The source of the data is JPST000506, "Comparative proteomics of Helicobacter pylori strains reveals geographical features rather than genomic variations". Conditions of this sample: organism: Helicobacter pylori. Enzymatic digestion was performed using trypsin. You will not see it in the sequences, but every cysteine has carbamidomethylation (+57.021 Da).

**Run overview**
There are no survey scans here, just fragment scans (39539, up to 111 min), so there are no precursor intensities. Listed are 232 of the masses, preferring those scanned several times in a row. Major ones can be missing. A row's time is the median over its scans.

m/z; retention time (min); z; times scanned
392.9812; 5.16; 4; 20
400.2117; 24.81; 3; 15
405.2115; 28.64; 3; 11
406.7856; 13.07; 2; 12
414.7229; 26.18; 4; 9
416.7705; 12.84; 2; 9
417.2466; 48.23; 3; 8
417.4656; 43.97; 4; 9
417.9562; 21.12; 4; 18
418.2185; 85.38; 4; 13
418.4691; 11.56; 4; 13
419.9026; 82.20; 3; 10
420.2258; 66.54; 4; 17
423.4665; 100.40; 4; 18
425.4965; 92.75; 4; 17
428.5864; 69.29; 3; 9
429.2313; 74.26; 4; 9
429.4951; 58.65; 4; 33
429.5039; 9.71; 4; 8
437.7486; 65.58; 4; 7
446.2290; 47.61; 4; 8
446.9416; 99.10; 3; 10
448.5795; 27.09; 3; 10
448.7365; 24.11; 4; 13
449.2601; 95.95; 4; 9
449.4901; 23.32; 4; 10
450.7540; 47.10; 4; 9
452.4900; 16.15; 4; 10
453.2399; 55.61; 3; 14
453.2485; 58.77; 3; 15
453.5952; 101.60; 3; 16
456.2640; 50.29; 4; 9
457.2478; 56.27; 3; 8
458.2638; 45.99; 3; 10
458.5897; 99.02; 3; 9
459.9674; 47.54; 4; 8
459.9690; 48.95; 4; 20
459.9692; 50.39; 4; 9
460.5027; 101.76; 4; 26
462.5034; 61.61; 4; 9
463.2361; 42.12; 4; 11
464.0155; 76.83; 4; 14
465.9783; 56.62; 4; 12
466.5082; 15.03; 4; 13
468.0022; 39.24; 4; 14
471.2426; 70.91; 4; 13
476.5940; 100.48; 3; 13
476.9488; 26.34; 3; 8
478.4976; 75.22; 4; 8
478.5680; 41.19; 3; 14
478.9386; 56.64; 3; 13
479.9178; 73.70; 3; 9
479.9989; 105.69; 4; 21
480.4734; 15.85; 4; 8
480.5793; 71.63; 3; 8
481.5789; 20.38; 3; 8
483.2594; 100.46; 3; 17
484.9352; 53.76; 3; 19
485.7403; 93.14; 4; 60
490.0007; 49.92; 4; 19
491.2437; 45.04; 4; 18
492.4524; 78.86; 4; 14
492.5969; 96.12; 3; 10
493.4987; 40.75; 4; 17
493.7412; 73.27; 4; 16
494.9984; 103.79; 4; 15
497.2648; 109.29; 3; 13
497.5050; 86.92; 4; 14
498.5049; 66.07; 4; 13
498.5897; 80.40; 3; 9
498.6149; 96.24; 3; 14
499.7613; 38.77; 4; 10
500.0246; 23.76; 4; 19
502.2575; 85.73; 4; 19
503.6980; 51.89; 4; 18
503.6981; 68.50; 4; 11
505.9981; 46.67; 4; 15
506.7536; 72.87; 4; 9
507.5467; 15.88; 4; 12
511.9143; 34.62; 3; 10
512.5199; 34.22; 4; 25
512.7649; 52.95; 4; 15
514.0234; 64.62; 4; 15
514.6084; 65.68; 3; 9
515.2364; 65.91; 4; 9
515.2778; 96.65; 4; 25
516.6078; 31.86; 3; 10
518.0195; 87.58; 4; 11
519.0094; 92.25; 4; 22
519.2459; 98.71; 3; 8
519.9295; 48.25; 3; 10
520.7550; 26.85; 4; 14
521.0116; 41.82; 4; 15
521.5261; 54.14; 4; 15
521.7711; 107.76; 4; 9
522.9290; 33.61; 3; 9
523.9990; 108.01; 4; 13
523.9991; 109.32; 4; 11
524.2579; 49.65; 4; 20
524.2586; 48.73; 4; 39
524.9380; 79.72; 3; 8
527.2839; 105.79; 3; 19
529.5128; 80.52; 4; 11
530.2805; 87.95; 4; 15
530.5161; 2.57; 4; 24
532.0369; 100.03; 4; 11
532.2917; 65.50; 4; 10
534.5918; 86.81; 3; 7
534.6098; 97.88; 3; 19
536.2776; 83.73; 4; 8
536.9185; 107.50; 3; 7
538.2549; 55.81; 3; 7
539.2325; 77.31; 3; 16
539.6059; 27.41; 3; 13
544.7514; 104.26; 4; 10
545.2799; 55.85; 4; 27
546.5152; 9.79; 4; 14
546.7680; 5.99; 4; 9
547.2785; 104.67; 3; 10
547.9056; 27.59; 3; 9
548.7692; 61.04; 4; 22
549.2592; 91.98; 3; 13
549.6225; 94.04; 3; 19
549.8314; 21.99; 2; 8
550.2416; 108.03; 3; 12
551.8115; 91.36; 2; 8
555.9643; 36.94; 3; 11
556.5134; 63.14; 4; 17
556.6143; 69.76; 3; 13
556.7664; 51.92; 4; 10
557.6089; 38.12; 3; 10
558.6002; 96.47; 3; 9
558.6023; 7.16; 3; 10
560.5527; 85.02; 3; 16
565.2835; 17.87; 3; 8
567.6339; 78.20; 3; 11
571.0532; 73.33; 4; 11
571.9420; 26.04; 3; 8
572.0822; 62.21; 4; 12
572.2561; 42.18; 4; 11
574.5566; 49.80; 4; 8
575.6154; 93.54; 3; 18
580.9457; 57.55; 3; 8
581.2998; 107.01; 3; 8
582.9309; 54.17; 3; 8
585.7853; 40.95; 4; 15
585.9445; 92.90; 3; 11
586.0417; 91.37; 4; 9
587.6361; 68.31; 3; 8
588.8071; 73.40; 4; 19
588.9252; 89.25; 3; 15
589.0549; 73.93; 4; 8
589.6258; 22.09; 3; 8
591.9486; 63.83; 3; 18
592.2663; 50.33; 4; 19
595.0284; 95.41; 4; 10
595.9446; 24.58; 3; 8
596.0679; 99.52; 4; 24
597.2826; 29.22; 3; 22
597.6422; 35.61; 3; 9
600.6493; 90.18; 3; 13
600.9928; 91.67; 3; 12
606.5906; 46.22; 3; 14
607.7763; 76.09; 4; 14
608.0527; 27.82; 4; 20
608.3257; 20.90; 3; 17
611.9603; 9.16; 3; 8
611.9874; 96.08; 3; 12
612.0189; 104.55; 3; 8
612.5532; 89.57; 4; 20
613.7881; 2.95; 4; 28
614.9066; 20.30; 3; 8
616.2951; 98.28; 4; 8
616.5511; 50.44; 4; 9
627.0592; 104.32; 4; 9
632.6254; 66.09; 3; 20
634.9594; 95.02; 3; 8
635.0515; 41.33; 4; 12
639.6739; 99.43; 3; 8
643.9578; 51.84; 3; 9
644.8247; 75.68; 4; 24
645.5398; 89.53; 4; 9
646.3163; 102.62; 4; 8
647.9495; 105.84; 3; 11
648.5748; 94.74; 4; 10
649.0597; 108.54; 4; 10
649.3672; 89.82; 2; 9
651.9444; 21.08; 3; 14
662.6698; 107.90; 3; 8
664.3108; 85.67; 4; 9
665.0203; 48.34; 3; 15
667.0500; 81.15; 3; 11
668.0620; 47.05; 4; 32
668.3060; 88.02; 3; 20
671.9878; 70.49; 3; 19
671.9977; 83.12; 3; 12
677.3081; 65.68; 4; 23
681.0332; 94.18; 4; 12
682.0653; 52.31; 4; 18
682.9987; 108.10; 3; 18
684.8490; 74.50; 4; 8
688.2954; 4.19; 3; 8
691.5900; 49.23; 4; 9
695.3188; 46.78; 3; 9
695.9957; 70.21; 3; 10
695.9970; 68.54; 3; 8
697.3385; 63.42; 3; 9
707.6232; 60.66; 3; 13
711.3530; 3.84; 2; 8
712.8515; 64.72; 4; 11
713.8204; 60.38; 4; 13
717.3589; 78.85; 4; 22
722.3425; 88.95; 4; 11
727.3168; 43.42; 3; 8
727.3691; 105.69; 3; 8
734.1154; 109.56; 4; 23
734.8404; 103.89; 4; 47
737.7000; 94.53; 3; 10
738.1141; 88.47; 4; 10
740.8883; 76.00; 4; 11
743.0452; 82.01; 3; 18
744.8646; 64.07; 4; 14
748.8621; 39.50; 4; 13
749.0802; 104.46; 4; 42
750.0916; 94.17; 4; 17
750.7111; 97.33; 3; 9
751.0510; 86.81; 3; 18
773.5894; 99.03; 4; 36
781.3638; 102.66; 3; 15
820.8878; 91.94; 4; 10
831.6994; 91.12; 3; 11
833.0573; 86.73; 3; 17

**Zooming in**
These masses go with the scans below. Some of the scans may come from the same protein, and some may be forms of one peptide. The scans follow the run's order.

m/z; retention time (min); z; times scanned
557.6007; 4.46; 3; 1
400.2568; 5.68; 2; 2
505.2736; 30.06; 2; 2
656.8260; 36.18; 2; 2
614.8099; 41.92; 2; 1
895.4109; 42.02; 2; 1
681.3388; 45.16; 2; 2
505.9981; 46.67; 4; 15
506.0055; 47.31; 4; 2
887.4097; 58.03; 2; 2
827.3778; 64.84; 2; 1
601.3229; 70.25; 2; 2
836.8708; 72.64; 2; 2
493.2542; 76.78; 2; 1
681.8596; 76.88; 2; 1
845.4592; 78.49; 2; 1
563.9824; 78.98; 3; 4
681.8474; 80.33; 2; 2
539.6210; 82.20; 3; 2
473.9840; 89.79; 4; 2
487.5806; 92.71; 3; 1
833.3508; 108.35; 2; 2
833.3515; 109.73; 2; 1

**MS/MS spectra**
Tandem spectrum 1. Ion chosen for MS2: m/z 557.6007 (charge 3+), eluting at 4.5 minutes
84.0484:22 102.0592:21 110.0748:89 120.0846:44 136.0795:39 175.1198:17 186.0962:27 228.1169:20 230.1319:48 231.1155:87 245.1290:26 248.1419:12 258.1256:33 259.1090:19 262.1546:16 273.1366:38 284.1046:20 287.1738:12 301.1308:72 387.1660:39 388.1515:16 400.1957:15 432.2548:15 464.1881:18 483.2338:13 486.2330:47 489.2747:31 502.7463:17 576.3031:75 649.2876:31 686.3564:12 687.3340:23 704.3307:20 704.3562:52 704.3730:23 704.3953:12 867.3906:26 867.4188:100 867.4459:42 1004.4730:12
Best match: QFEVYHYQSGGISR
Match probability: 99%
Also possible: none found
Fragment annotation:
175.1198 y1
245.1290 y2-NH3
248.1419 a2
258.1256 b2-H2O
259.1090 b2-NH3
262.1546 y2
273.1366 internal YH-CO
301.1308 internal YH
387.1660 b3-H2O
388.1515 b3-NH3
400.1957 internal VYH
432.2548 y4
464.1881 internal YHY
486.2330 b4-H2O
489.2747 y5
502.7463 y9++
576.3031 y6
649.2876 b5-H2O
686.3564 y7-H2O
687.3340 y7-NH3
704.3730 y7
867.4188 y8
1004.4730 y9

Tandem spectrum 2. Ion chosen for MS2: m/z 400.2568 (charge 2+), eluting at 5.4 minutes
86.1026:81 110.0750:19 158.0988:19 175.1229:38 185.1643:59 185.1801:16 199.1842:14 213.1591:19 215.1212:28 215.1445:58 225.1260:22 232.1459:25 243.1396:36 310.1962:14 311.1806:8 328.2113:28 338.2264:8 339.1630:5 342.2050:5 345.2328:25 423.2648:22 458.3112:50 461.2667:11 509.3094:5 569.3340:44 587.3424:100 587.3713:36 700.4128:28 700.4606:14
Best match: VIEILGR
Match probability: 99%
Also possible: none found
Fragment annotation:
158.0988 y1-NH3
175.1229 y1
185.1643 a2
213.1591 b2
215.1212 y2-NH3
215.1445 internal IE-CO
225.1260 internal IE-H2O
232.1459 y2
243.1396 internal IE
328.2113 y3-NH3
342.2050 b3
345.2328 y3
458.3112 y4
569.3340 y5-H2O
587.3424 y5
700.4128 y6

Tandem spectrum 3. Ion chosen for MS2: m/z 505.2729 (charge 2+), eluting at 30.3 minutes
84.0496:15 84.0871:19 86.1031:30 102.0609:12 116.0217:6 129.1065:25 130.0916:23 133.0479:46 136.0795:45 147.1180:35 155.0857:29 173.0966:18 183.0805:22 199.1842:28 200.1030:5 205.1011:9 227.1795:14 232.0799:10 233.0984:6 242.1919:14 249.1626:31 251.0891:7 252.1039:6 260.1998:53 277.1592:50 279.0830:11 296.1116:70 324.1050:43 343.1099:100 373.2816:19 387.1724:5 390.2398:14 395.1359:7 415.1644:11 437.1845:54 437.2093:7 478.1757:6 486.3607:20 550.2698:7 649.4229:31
Best match: EACYLILK
Match probability: 99%
Also possible: none found
Fragment annotation:
147.1180 y1
173.0966 a2
183.0805 b2-H2O
260.1998 y2
343.1099 b3-H2O
373.2816 y3
390.2398 internal YLI
395.1359 internal ACY
437.1845 internal CYL
486.3607 y4
550.2698 internal CYLI
649.4229 y5

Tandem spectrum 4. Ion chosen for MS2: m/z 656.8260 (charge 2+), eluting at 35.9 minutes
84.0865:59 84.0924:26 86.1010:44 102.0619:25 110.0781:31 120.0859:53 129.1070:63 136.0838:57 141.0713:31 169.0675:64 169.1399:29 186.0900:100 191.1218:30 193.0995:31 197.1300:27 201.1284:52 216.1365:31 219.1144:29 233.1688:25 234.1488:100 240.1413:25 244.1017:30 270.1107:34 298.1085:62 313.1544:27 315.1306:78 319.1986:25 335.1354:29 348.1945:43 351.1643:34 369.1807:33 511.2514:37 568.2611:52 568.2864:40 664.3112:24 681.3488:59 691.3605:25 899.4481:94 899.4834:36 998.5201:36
Best match: ANEVAFLGYNSK
Match probability: 99%
Also possible: none found
Fragment annotation:
169.0675 b2-NH3
186.0900 b2
191.1218 internal AF-CO
216.1365 y2-H2O
219.1144 internal AF
234.1488 y2
298.1085 b3-NH3
315.1306 b3
335.1354 internal GYN
348.1945 y3
511.2514 y4
568.2611 y5
664.3112 y6-NH3
681.3488 y6
899.4481 y8
998.5201 y9

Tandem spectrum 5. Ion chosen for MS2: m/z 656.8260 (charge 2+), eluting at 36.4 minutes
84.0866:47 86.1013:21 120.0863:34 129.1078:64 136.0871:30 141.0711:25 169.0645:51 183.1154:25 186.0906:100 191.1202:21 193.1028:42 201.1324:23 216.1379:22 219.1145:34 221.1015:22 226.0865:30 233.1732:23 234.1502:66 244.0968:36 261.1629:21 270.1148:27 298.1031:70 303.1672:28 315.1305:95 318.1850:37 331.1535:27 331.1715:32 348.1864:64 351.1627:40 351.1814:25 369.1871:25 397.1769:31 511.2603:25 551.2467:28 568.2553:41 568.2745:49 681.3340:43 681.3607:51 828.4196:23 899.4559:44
Same precursor as scan 4. Recurring here: scan 4's b2, b3, y2, y3, y4, y5, y6 and y8.
Best match: ANEVAFLGYNSK
Match probability: 99%
Also possible: none found
Fragment annotation:
169.0645 b2-NH3
186.0906 b2
191.1202 internal AF-CO
216.1379 y2-H2O
219.1145 internal AF
226.0865 internal NE-H2O
234.1502 y2
244.0968 internal NE
261.1629 internal FL
298.1031 b3-NH3
315.1305 b3
318.1850 internal VAF
331.1535 y3-NH3
348.1864 y3
397.1769 b4-NH3
511.2603 y4
551.2467 y5-NH3
568.2745 y5
681.3607 y6
828.4196 y7
899.4559 y8

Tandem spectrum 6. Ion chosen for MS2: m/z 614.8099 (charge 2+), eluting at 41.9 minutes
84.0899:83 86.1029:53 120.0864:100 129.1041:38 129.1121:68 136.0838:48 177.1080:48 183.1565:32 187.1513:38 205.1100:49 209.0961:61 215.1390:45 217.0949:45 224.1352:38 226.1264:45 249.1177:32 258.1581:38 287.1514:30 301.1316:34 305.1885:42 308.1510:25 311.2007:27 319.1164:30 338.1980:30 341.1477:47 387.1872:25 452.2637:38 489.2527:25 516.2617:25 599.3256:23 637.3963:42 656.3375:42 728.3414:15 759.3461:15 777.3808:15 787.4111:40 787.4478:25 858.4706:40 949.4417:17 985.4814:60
Best match: DKDTLGFFSAK
Match probability: 99%
Also possible: none found
Fragment annotation:
129.1041 y1-H2O
226.1264 b2-H2O
287.1514 b5++
305.1885 y3
341.1477 b3-H2O
387.1872 internal DTLG
452.2637 y4
599.3256 y5
656.3375 y6
759.3461 b7-H2O
777.3808 b7
985.4814 y9

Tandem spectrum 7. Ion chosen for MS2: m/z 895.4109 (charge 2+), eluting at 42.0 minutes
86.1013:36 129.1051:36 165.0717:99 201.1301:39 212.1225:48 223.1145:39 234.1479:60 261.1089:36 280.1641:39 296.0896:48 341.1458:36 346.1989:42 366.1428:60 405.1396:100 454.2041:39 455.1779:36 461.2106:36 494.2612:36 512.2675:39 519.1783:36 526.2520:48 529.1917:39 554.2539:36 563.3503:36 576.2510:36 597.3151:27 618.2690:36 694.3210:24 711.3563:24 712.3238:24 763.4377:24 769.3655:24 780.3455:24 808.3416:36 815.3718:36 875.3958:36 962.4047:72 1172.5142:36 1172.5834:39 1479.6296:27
Best match: M[Oxidation]QENVPLSYDYSISK
Match probability: 99%
Also possible: none found
Fragment annotation:
234.1479 y2
341.1458 b3-CH4SO
405.1396 b3
455.1779 b4-CH4SO
519.1783 b4
529.1917 internal SYDY
554.2539 b5-CH4SO
576.2510 internal PLSYD
597.3151 y5
618.2690 b5
694.3210 y6-H2O
712.3238 y6
875.3958 y7
962.4047 y8
1172.5834 y10

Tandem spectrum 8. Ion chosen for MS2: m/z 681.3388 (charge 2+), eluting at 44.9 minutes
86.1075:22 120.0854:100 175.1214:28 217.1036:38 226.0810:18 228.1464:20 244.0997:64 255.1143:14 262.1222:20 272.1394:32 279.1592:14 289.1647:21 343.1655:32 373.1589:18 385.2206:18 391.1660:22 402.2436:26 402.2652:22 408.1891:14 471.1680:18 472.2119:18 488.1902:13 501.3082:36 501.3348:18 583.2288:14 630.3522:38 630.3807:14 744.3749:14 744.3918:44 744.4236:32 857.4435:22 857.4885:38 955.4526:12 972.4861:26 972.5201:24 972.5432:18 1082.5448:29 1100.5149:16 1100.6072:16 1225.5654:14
Best match: FNQDLNEVLNR
Match probability: 99%
Also possible: none found
Fragment annotation:
120.0854 a1
175.1214 y1
244.0997 b2-H2O
262.1222 b2
272.1394 y2-NH3
289.1647 y2
343.1655 internal DLN
373.1589 b3-NH3
385.2206 y3-NH3
402.2436 y3
472.2119 internal DLNE
488.1902 b4-NH3
501.3082 y4
630.3522 y5
744.3918 y6
857.4885 y7
955.4526 y8-NH3
972.5201 y8
1082.5448 y9-H2O
1100.6072 y9

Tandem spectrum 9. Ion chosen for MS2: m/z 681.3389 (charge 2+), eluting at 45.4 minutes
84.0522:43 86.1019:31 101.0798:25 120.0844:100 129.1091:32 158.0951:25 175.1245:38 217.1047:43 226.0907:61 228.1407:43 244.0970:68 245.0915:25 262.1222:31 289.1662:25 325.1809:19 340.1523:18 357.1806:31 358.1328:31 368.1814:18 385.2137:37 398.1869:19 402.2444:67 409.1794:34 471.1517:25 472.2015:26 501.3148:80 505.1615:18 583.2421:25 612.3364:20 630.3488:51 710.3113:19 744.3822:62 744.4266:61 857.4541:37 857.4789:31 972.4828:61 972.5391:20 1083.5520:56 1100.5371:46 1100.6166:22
The same precursor as scan 8. Recurring here: that scan's b2, y1, y2, y3, y4, y5, y6 and y7.
Best match: FNQDLNEVLNR
Match probability: 99%
Also possible: none found
Fragment annotation:
120.0844 a1
158.0951 y1-NH3
175.1245 y1
245.0915 b2-NH3
262.1222 b2
289.1662 y2
357.1806 internal QDL
358.1328 internal NQD
385.2137 y3-NH3
402.2444 y3
472.2015 internal DLNE
501.3148 y4
612.3364 y5-H2O
630.3488 y5
744.3822 y6
857.4789 y7
972.4828 y8
1083.5520 y9-NH3
1100.5371 y9

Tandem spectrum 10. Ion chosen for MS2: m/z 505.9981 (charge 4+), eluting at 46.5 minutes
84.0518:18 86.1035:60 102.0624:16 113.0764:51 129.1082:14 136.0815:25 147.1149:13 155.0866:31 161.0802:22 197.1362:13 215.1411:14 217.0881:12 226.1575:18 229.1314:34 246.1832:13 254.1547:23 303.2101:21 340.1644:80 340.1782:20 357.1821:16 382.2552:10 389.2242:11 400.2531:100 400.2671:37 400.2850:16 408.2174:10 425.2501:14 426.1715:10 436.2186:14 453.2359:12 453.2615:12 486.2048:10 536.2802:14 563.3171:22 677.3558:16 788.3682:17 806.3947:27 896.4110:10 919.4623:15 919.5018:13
Best match: GMPGGQITGSSEIENYPGVK
Match probability: 90%
Also possible: none found
Fragment annotation:
147.1149 y1
161.0802 a2
246.1832 y2
254.1547 internal PGV
303.2101 y3
340.1644 internal PGGQ
357.1821 internal IEN
400.2531 y4
563.3171 y5
677.3558 y6
788.3682 y7-H2O
806.3947 y7
919.5018 y8

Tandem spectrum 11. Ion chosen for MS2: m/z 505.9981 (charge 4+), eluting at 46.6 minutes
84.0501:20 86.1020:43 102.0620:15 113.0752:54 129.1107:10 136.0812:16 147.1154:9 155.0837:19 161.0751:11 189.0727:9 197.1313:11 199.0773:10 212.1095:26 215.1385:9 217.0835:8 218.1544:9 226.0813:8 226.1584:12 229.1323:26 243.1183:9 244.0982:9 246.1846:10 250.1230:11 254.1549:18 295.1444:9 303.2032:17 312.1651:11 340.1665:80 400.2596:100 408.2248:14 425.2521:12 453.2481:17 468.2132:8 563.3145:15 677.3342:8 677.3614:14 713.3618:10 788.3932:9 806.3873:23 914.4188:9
The same precursor as scan 10 and at about the same time. Recurring here: scan 10's y1, y2, y3, y4, y5, y6 and y7.
Best match: GMPGGQITGSSEIENYPGVK
Match probability: 90%
Also possible: none found
Fragment annotation:
147.1154 y1
161.0751 a2
189.0727 b2
246.1846 y2
254.1549 internal PGV
303.2032 y3
340.1665 internal PGGQ
400.2596 y4
453.2481 internal PGGQI
563.3145 y5
677.3614 y6
788.3932 y7-H2O
806.3873 y7

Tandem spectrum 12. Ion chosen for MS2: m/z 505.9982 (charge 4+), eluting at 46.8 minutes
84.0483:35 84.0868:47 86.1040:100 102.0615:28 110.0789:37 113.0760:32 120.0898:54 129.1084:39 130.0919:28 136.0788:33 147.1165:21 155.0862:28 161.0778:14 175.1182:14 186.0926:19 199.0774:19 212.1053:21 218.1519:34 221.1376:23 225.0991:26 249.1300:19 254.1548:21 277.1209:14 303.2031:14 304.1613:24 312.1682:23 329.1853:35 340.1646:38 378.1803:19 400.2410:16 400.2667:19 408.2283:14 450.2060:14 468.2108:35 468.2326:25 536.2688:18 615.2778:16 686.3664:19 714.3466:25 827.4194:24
Best match: KDSHFVILAEDGNTFEAK
Match probability: 90%
Also possible: none found
Fragment annotation:
147.1165 y1
218.1519 y2
329.1853 y3-H2O
450.2060 b4-H2O
468.2108 b4
615.2778 b5
714.3466 b6
827.4194 b7

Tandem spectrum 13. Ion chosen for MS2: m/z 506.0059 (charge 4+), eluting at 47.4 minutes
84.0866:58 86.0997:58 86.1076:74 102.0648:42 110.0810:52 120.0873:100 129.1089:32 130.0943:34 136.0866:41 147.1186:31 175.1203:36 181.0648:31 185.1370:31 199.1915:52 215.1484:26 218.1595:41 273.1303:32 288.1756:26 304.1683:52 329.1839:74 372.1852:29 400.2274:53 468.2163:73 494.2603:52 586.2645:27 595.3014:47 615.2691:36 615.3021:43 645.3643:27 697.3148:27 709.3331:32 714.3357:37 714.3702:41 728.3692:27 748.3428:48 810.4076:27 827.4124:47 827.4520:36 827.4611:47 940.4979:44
Best match: KDSHFVILAEDGNTFEAK
Match probability: 99%
Also possible: none found
Fragment annotation:
147.1186 y1
329.1839 y3-H2O
468.2163 b4
494.2603 y4
595.3014 y5
615.3021 b5
697.3148 b6-NH3
709.3331 y6
714.3702 b6
748.3428 y7-H2O
810.4076 b7-NH3
827.4520 b7
940.4979 b8

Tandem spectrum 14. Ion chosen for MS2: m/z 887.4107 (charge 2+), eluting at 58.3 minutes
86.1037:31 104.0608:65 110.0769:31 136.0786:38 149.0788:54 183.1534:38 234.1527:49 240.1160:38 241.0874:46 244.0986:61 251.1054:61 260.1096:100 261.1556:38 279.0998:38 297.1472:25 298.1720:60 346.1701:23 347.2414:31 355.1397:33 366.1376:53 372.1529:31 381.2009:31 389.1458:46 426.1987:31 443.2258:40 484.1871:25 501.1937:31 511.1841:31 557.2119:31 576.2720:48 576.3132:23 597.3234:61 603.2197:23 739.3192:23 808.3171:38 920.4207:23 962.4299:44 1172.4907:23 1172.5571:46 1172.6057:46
Relative to scan 7, the neutral mass is about 16.00 Da lighter. Recurring here: scan 7's y2, y5 and y10. Shifted by that mass: that scan's b3 to 389.1458.
Best match: MQENVPLSYDYSISK
Match probability: 99%
Also possible: none found
Fragment annotation:
136.0786 immonium Y
234.1527 y2
260.1096 b2
347.2414 y3
366.1376 internal SYD
372.1529 internal QEN
389.1458 b3
576.2720 internal PLSYD
597.3234 y5
962.4299 y8
1172.6057 y10

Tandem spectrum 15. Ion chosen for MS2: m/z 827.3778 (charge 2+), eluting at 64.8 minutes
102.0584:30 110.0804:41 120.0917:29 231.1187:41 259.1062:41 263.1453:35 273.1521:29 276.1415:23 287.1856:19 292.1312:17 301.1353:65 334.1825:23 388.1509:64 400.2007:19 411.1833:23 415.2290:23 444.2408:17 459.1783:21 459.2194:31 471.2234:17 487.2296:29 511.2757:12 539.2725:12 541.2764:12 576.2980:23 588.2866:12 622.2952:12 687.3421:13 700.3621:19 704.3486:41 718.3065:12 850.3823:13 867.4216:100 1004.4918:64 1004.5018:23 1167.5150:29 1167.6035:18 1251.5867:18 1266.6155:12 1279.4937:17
Against scan 1, the neutral mass is about 17.04 Da lighter. The peaks in common include that scan's y6, y8 and y9.
Best match: [Gln->pyro-Glu]-QFEVYHYQSGGISR
Match probability: 99%
Also possible: none found
Fragment annotation:
231.1187 a2
259.1062 b2
292.1312 internal YQ
388.1509 b3
400.2007 internal VYH
415.2290 y4-NH3
459.2194 a4
487.2296 b4
576.2980 y6
687.3421 y7-NH3
704.3486 y7
850.3823 y8-NH3
867.4216 y8
1004.4918 y9
1167.5150 y10
1266.6155 y11
1279.4937 b11

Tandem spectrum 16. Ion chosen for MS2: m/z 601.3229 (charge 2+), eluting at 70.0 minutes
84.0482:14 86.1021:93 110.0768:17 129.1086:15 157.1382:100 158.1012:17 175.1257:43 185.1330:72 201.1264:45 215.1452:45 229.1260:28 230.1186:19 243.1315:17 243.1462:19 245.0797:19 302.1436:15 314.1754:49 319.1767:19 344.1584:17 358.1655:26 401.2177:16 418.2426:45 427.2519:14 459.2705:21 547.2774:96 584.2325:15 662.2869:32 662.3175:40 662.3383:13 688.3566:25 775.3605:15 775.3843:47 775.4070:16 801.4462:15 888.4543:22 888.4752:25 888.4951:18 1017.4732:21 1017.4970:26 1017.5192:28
Best match: AIELLDEVGSR
Match probability: 99%
Also possible: none found
Fragment annotation:
157.1382 a2
175.1257 y1
185.1330 b2
243.1315 internal IE
245.0797 internal DE
302.1436 y3-NH3
314.1754 b3
319.1767 y3
358.1655 internal LDE
401.2177 y4-NH3
418.2426 y4
427.2519 b4
547.2774 y5
662.3175 y6
775.3843 y7
888.4752 y8
1017.5192 y9

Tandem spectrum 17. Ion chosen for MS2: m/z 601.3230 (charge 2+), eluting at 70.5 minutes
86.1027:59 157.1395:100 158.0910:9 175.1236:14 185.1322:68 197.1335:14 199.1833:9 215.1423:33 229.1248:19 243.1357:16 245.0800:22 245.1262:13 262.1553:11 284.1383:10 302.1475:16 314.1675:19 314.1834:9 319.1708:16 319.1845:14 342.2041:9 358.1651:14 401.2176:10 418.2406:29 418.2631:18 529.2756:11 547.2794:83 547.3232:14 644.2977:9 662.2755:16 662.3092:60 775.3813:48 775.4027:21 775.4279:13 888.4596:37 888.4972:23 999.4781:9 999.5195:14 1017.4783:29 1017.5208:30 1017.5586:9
Same precursor as scan 16. Recurring here: scan 16's b3, y1, y3, y4, y5, y6, y7 and y9.
Best match: AIELLDEVGSR
Match probability: 99%
Also possible: none found
Fragment annotation:
157.1395 a2
158.0910 y1-NH3
175.1236 y1
185.1322 b2
215.1423 internal IE-CO
243.1357 internal IE
245.0800 internal DE
245.1262 y2-NH3
262.1553 y2
302.1475 y3-NH3
314.1675 b3
319.1708 y3
342.2041 internal LLD
358.1651 internal LDE
401.2176 y4-NH3
418.2406 y4
529.2756 y5-H2O
547.2794 y5
644.2977 y6-H2O
662.3092 y6
775.4027 y7
888.4972 y8
999.5195 y9-H2O
1017.5208 y9

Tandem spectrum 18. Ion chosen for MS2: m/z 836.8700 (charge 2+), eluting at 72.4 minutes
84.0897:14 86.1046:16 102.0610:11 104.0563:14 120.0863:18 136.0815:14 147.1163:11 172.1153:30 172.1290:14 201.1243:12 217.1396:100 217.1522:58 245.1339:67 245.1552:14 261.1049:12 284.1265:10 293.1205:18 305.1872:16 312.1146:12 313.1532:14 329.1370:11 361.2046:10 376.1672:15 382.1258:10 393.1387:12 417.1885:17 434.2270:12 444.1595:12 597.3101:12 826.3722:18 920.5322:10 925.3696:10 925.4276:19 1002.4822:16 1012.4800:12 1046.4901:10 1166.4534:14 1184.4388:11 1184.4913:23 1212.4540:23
Best match: MLMIGDSVNDYESAK
Match probability: 99%
Also possible: none found
Fragment annotation:
104.0563 a1
147.1163 y1
201.1243 y2-NH3
217.1396 a2
245.1339 b2
293.1205 internal YE
305.1872 y3
376.1672 b3
417.1885 y4-NH3
434.2270 y4
597.3101 y5
826.3722 y7
925.4276 y8
1012.4800 y9
1166.4534 y11-H2O
1184.4913 y11

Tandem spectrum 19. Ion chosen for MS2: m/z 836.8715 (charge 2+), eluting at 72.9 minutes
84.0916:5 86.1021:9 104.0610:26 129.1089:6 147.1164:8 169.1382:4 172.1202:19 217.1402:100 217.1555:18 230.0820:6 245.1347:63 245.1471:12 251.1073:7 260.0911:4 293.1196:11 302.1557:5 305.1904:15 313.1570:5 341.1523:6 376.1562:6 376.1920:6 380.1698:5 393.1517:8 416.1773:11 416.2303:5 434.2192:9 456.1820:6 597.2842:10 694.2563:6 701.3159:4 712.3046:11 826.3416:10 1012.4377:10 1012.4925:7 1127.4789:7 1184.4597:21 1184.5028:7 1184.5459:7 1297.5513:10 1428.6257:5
Same precursor as scan 18. Shared peaks include that scan's b2, y1, y3, y4 and y11.
Best match: MLMIGDSVNDYESAK
Match probability: 99%
Also possible: none found
Fragment annotation:
147.1164 y1
217.1402 a2
245.1347 b2
260.0911 internal GDS
302.1557 internal MIG
305.1904 y3
376.1562 b3
416.1773 internal DSVN
416.2303 y4-H2O
434.2192 y4
597.2842 y5
712.3046 y6
826.3416 y7
1012.4377 y9
1127.4789 y10
1184.5028 y11
1297.5513 y12
1428.6257 y13

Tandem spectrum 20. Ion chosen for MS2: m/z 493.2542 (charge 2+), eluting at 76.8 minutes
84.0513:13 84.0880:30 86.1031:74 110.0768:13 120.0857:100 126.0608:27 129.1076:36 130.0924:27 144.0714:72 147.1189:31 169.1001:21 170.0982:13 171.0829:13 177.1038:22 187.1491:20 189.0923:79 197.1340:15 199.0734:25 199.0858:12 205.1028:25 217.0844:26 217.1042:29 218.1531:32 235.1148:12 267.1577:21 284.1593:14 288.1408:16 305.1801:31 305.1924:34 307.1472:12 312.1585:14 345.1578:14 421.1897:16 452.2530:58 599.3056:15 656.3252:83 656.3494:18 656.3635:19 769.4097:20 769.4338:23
Against scan 6, this peptide measures about 243.11 Da lighter. The peaks in common include scan 6's y3, y4 and y6.
Best match: DTLGFFSAK
Match probability: 99%
Also possible: none found
Fragment annotation:
189.0923 a2
199.0734 b2-H2O
217.0844 b2
218.1531 y2
305.1801 y3
312.1585 b3-H2O
452.2530 y4
656.3494 y6
769.4338 y7

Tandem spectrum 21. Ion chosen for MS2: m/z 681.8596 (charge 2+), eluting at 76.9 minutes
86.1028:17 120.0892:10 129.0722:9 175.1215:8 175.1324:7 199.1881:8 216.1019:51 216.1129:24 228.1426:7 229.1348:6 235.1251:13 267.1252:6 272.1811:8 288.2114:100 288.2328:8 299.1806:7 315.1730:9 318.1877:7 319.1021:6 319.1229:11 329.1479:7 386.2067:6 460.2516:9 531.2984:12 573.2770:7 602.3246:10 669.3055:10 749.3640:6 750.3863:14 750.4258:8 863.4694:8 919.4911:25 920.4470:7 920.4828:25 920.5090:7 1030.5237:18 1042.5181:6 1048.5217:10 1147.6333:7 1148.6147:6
Best match: TNVEGLFAAGDIR
Match probability: 99%
Also possible: none found
Fragment annotation:
175.1215 y1
216.1019 b2
288.2114 y2
315.1730 b3
318.1877 internal GLF
386.2067 y3-NH3
460.2516 y4
531.2984 y5
602.3246 y6
919.4911 y9
920.4828 y9 iso1
920.5090 y9 iso1
1030.5237 y10-H2O
1048.5217 y10
1147.6333 y11

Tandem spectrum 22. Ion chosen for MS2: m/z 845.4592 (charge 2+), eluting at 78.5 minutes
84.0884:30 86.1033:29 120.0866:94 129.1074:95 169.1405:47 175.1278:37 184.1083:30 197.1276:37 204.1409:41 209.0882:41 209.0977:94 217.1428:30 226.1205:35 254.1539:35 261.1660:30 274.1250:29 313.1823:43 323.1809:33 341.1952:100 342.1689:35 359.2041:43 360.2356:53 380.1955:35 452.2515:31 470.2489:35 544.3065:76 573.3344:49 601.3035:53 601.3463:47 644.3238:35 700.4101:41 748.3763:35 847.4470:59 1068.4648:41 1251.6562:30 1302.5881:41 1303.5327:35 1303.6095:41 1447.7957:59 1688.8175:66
Best match: NKPVGSFLFVGPSGVGK
Match probability: 99%
Also possible: none found
Fragment annotation:
204.1409 y2
226.1205 b2-NH3
254.1539 internal PVG
323.1809 b3-NH3
360.2356 y4
544.3065 y6
601.3463 y7
700.4101 y8
847.4470 y9
1251.6562 y13
1447.7957 y15

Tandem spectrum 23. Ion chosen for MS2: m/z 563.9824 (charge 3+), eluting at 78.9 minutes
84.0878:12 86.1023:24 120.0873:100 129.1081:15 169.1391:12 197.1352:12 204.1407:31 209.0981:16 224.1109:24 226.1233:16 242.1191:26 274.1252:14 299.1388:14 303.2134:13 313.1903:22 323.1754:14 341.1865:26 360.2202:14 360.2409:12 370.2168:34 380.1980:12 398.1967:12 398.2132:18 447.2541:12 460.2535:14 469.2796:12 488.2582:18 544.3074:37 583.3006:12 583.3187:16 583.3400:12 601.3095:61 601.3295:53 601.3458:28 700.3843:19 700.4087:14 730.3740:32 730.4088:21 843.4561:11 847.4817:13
Same neutral mass as scan 22, at another charge and at about the same time. Recurring here: that scan's y2, y6 and y8.
Best match: NKPVGSFLFVGPSGVGK
Match probability: 99%
Also possible: none found
Fragment annotation:
204.1407 y2
226.1233 b2-NH3
299.1388 internal GPSG
303.2134 y3
323.1754 b3-NH3
341.1865 internal PVGS
360.2202 y4
398.1967 internal PSGVG
447.2541 y5
544.3074 y6
583.3187 b6
601.3295 y7
700.4087 y8
730.3740 b7
843.4561 b8
847.4817 y9

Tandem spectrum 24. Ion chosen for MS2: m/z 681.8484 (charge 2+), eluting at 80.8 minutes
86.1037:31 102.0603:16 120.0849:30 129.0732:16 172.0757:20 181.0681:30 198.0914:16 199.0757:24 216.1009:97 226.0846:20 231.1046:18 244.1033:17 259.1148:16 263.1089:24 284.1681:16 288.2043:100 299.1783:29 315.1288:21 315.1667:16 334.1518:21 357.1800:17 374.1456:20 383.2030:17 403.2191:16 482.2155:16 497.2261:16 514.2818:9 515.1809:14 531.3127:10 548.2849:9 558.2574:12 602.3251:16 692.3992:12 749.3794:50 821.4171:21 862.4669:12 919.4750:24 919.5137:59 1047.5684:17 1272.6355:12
The same precursor as scan 21, but 4 min later. The peaks in common include scan 21's b2, b3, y2 and y6.
Best match: TNVEGLFAAGDIR
Match probability: 98%
Also possible: none found
Fragment annotation:
198.0914 b2-H2O
199.0757 b2-NH3
216.1009 b2
288.2043 y2
315.1288 internal AAGD
315.1667 b3
357.1800 internal AGDI
403.2191 y3
514.2818 y5-NH3
602.3251 y6
749.3794 y7
862.4669 y8
919.5137 y9

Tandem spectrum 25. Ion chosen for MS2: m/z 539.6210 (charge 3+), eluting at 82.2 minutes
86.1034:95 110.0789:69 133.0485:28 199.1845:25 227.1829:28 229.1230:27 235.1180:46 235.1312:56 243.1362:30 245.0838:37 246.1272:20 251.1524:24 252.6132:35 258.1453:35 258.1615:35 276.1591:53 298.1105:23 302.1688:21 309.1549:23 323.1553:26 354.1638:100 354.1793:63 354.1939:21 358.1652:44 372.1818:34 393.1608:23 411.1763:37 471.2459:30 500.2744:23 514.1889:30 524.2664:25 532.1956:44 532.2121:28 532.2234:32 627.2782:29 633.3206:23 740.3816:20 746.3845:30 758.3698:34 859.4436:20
Best match: HPHCLLLLDEIEK
Match probability: 99%
Also possible: none found
Fragment annotation:
235.1180 b2
258.1453 y2-H2O
276.1591 y2
323.1553 b5++
354.1638 b3-H2O
358.1652 internal LDE
372.1818 b3
411.1763 internal HCL
471.2459 internal LLDE
500.2744 y4-H2O
514.1889 b4-H2O
524.2664 internal HCLL
532.2121 b4
627.2782 b5-H2O
633.3206 y5
740.3816 y12++
746.3845 y6
758.3698 b6
859.4436 y7

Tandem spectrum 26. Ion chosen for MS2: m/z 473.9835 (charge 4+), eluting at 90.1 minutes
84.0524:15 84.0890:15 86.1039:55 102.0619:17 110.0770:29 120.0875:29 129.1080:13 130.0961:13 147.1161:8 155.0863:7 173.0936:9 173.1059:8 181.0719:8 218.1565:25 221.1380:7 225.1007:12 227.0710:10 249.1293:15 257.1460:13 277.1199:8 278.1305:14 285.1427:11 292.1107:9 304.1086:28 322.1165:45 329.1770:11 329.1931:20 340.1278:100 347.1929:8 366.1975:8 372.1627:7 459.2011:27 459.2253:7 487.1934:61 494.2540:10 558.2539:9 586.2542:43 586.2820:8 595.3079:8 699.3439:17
Compared with scan 12, the neutral mass is about 128.06 Da lighter. Recurring here: scan 12's y1 and y2. Shifted by that mass: scan 12's b7 to 699.3439 (b6 here).
Best match: DSHFVILAEDGNTFEAK
Match probability: 99%
Also possible: none found
Fragment annotation:
147.1161 y1
218.1565 y2
225.1007 internal SH
277.1199 internal FE
322.1165 b3-H2O
329.1770 y3-H2O
340.1278 b3
347.1929 y3
372.1627 internal SHF
459.2011 a4
487.1934 b4
494.2540 y4
586.2542 b5
595.3079 y5
699.3439 b6

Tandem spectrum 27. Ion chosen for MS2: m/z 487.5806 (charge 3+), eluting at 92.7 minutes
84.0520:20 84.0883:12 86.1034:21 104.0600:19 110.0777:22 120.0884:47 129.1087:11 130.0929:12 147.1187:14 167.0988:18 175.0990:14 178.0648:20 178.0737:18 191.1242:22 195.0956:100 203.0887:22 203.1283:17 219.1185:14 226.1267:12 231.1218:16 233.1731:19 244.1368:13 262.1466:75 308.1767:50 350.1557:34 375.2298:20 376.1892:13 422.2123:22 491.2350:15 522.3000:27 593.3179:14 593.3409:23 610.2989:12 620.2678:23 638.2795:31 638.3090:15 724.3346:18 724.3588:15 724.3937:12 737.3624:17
Best match: GHLNSEVMAFIDK
Match probability: 99%
Also possible: none found
Fragment annotation:
147.1187 y1
167.0988 a2
195.0956 b2
244.1368 y2-H2O
262.1466 y2
308.1767 b3
350.1557 internal MAF
375.2298 y3
376.1892 internal FID
422.2123 b4
491.2350 b5-H2O
522.3000 y4
593.3179 y5
610.2989 a6
620.2678 b6-H2O
638.2795 b6
724.3588 y6
737.3624 b7

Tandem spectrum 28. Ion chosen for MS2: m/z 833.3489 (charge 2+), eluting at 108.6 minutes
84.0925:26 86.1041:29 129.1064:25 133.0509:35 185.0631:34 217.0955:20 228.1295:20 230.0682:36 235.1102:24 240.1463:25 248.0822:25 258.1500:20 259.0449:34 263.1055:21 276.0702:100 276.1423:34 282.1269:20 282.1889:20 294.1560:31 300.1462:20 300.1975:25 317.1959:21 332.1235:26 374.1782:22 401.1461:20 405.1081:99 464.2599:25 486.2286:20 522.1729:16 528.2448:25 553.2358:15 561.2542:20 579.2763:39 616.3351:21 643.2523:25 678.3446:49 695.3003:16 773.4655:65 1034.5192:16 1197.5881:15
Best match: CDEYGSIVVDFSM[Oxidation]K
Match probability: 90%
Also possible: none found
Fragment annotation:
258.1500 internal GSI
276.0702 b2
276.1423 y2-H2O
294.1560 y2
300.1975 internal SIV
405.1081 b3
528.2448 y4
579.2763 y5-CH4SO
643.2523 y5
678.3446 y6-CH4SO

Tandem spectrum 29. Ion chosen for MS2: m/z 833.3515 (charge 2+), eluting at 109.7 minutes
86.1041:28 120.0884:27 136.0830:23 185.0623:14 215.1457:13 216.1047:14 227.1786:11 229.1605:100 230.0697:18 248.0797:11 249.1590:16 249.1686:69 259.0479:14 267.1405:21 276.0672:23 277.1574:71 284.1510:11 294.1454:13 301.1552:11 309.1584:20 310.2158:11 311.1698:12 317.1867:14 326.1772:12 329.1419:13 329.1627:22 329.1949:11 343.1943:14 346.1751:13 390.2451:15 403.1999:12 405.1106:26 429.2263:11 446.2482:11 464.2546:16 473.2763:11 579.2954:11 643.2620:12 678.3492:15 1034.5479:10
The same precursor as scan 28. Recurring here: scan 28's b2, b3 and y5.
Best match: CDEYGSIVVDFSM[Oxidation]K
Match probability: 90%
Also possible: none found
Fragment annotation:
248.0797 a2
276.0672 b2
294.1454 y2
317.1867 y3-CH4SO
405.1106 b3
464.2546 y4-CH4SO
643.2620 y5
678.3492 y6-CH4SO
1034.5479 y10-CH4SO

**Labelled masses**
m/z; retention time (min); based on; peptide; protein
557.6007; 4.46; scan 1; QFEVYHYQSGGISR; phosphoglycolate phosphatase (A0A1Q9J8F5)
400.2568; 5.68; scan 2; VIEILGR; Chaperone protein ClpB (A0A2T6VYL0)
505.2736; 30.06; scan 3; EACYLILK; Chaperone protein ClpB (A0A2T6VYL0)
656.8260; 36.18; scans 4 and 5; ANEVAFLGYNSK; phosphoglycolate phosphatase (A0A1Q9J8F5)
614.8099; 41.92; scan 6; DKDTLGFFSAK; Chaperone protein ClpB (A0A2T6VYL0)
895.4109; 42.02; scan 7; M[Oxidation]QENVPLSYDYSISK; ccoN
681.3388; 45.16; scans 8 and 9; FNQDLNEVLNR; a variant or close relative of Chaperone protein ClpB (A0A2T6VYL0)
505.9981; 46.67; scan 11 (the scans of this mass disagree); GMPGGQITGSSEIENYPGVK; trxB
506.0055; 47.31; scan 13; KDSHFVILAEDGNTFEAK; a variant or close relative of trxB
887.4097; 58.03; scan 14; MQENVPLSYDYSISK; ccoN
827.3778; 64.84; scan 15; [Gln->pyro-Glu]-QFEVYHYQSGGISR; phosphoglycolate phosphatase (A0A1Q9J8F5)
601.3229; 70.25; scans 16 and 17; AIELLDEVGSR; Chaperone protein ClpB (A0A2T6VYL0)
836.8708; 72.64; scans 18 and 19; MLMIGDSVNDYESAK; phosphoglycolate phosphatase (A0A1Q9J8F5)
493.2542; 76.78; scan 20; DTLGFFSAK; Chaperone protein ClpB (A0A2T6VYL0)
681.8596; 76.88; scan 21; TNVEGLFAAGDIR; trxB (or a close relative)
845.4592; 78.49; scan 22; NKPVGSFLFVGPSGVGK; Chaperone protein ClpB (A0A2T6VYL0)
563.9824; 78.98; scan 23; NKPVGSFLFVGPSGVGK; Chaperone protein ClpB (A0A2T6VYL0)
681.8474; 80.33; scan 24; TNVEGLFAAGDIR; trxB (or a close relative)
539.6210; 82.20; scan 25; HPHCLLLLDEIEK; Chaperone protein ClpB (A0A2T6VYL0)
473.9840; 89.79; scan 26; DSHFVILAEDGNTFEAK; a variant or close relative of trxB
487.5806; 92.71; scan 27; GHLNSEVMAFIDK; phosphoglycolate phosphatase (A0A1Q9J8F5)
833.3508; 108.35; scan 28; CDEYGSIVVDFSM[Oxidation]K; trxB
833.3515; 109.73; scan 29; CDEYGSIVVDFSM[Oxidation]K; trxB

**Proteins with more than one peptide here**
- Scans 1, 4, 5, 15, 18, 19 and 27: 4 peptides of phosphoglycolate phosphatase (BIZ48_06040, A0A1Q9J8F5). These scans cover residues 42-55, 95-107 and 166-192 of its 222 residues.
- Scans 2, 3, 6, 8, 9, 16, 17, 20, 22, 23 and 25: 8 peptides of Chaperone protein ClpB (C2R72_00315, A0A2T6VYL0) or of its close relatives.
- Scans 10, 11, 12, 13, 21, 24, 26, 28 and 29: 5 peptides of Thioredoxin reductase (trxB, P56431) or of its close relatives.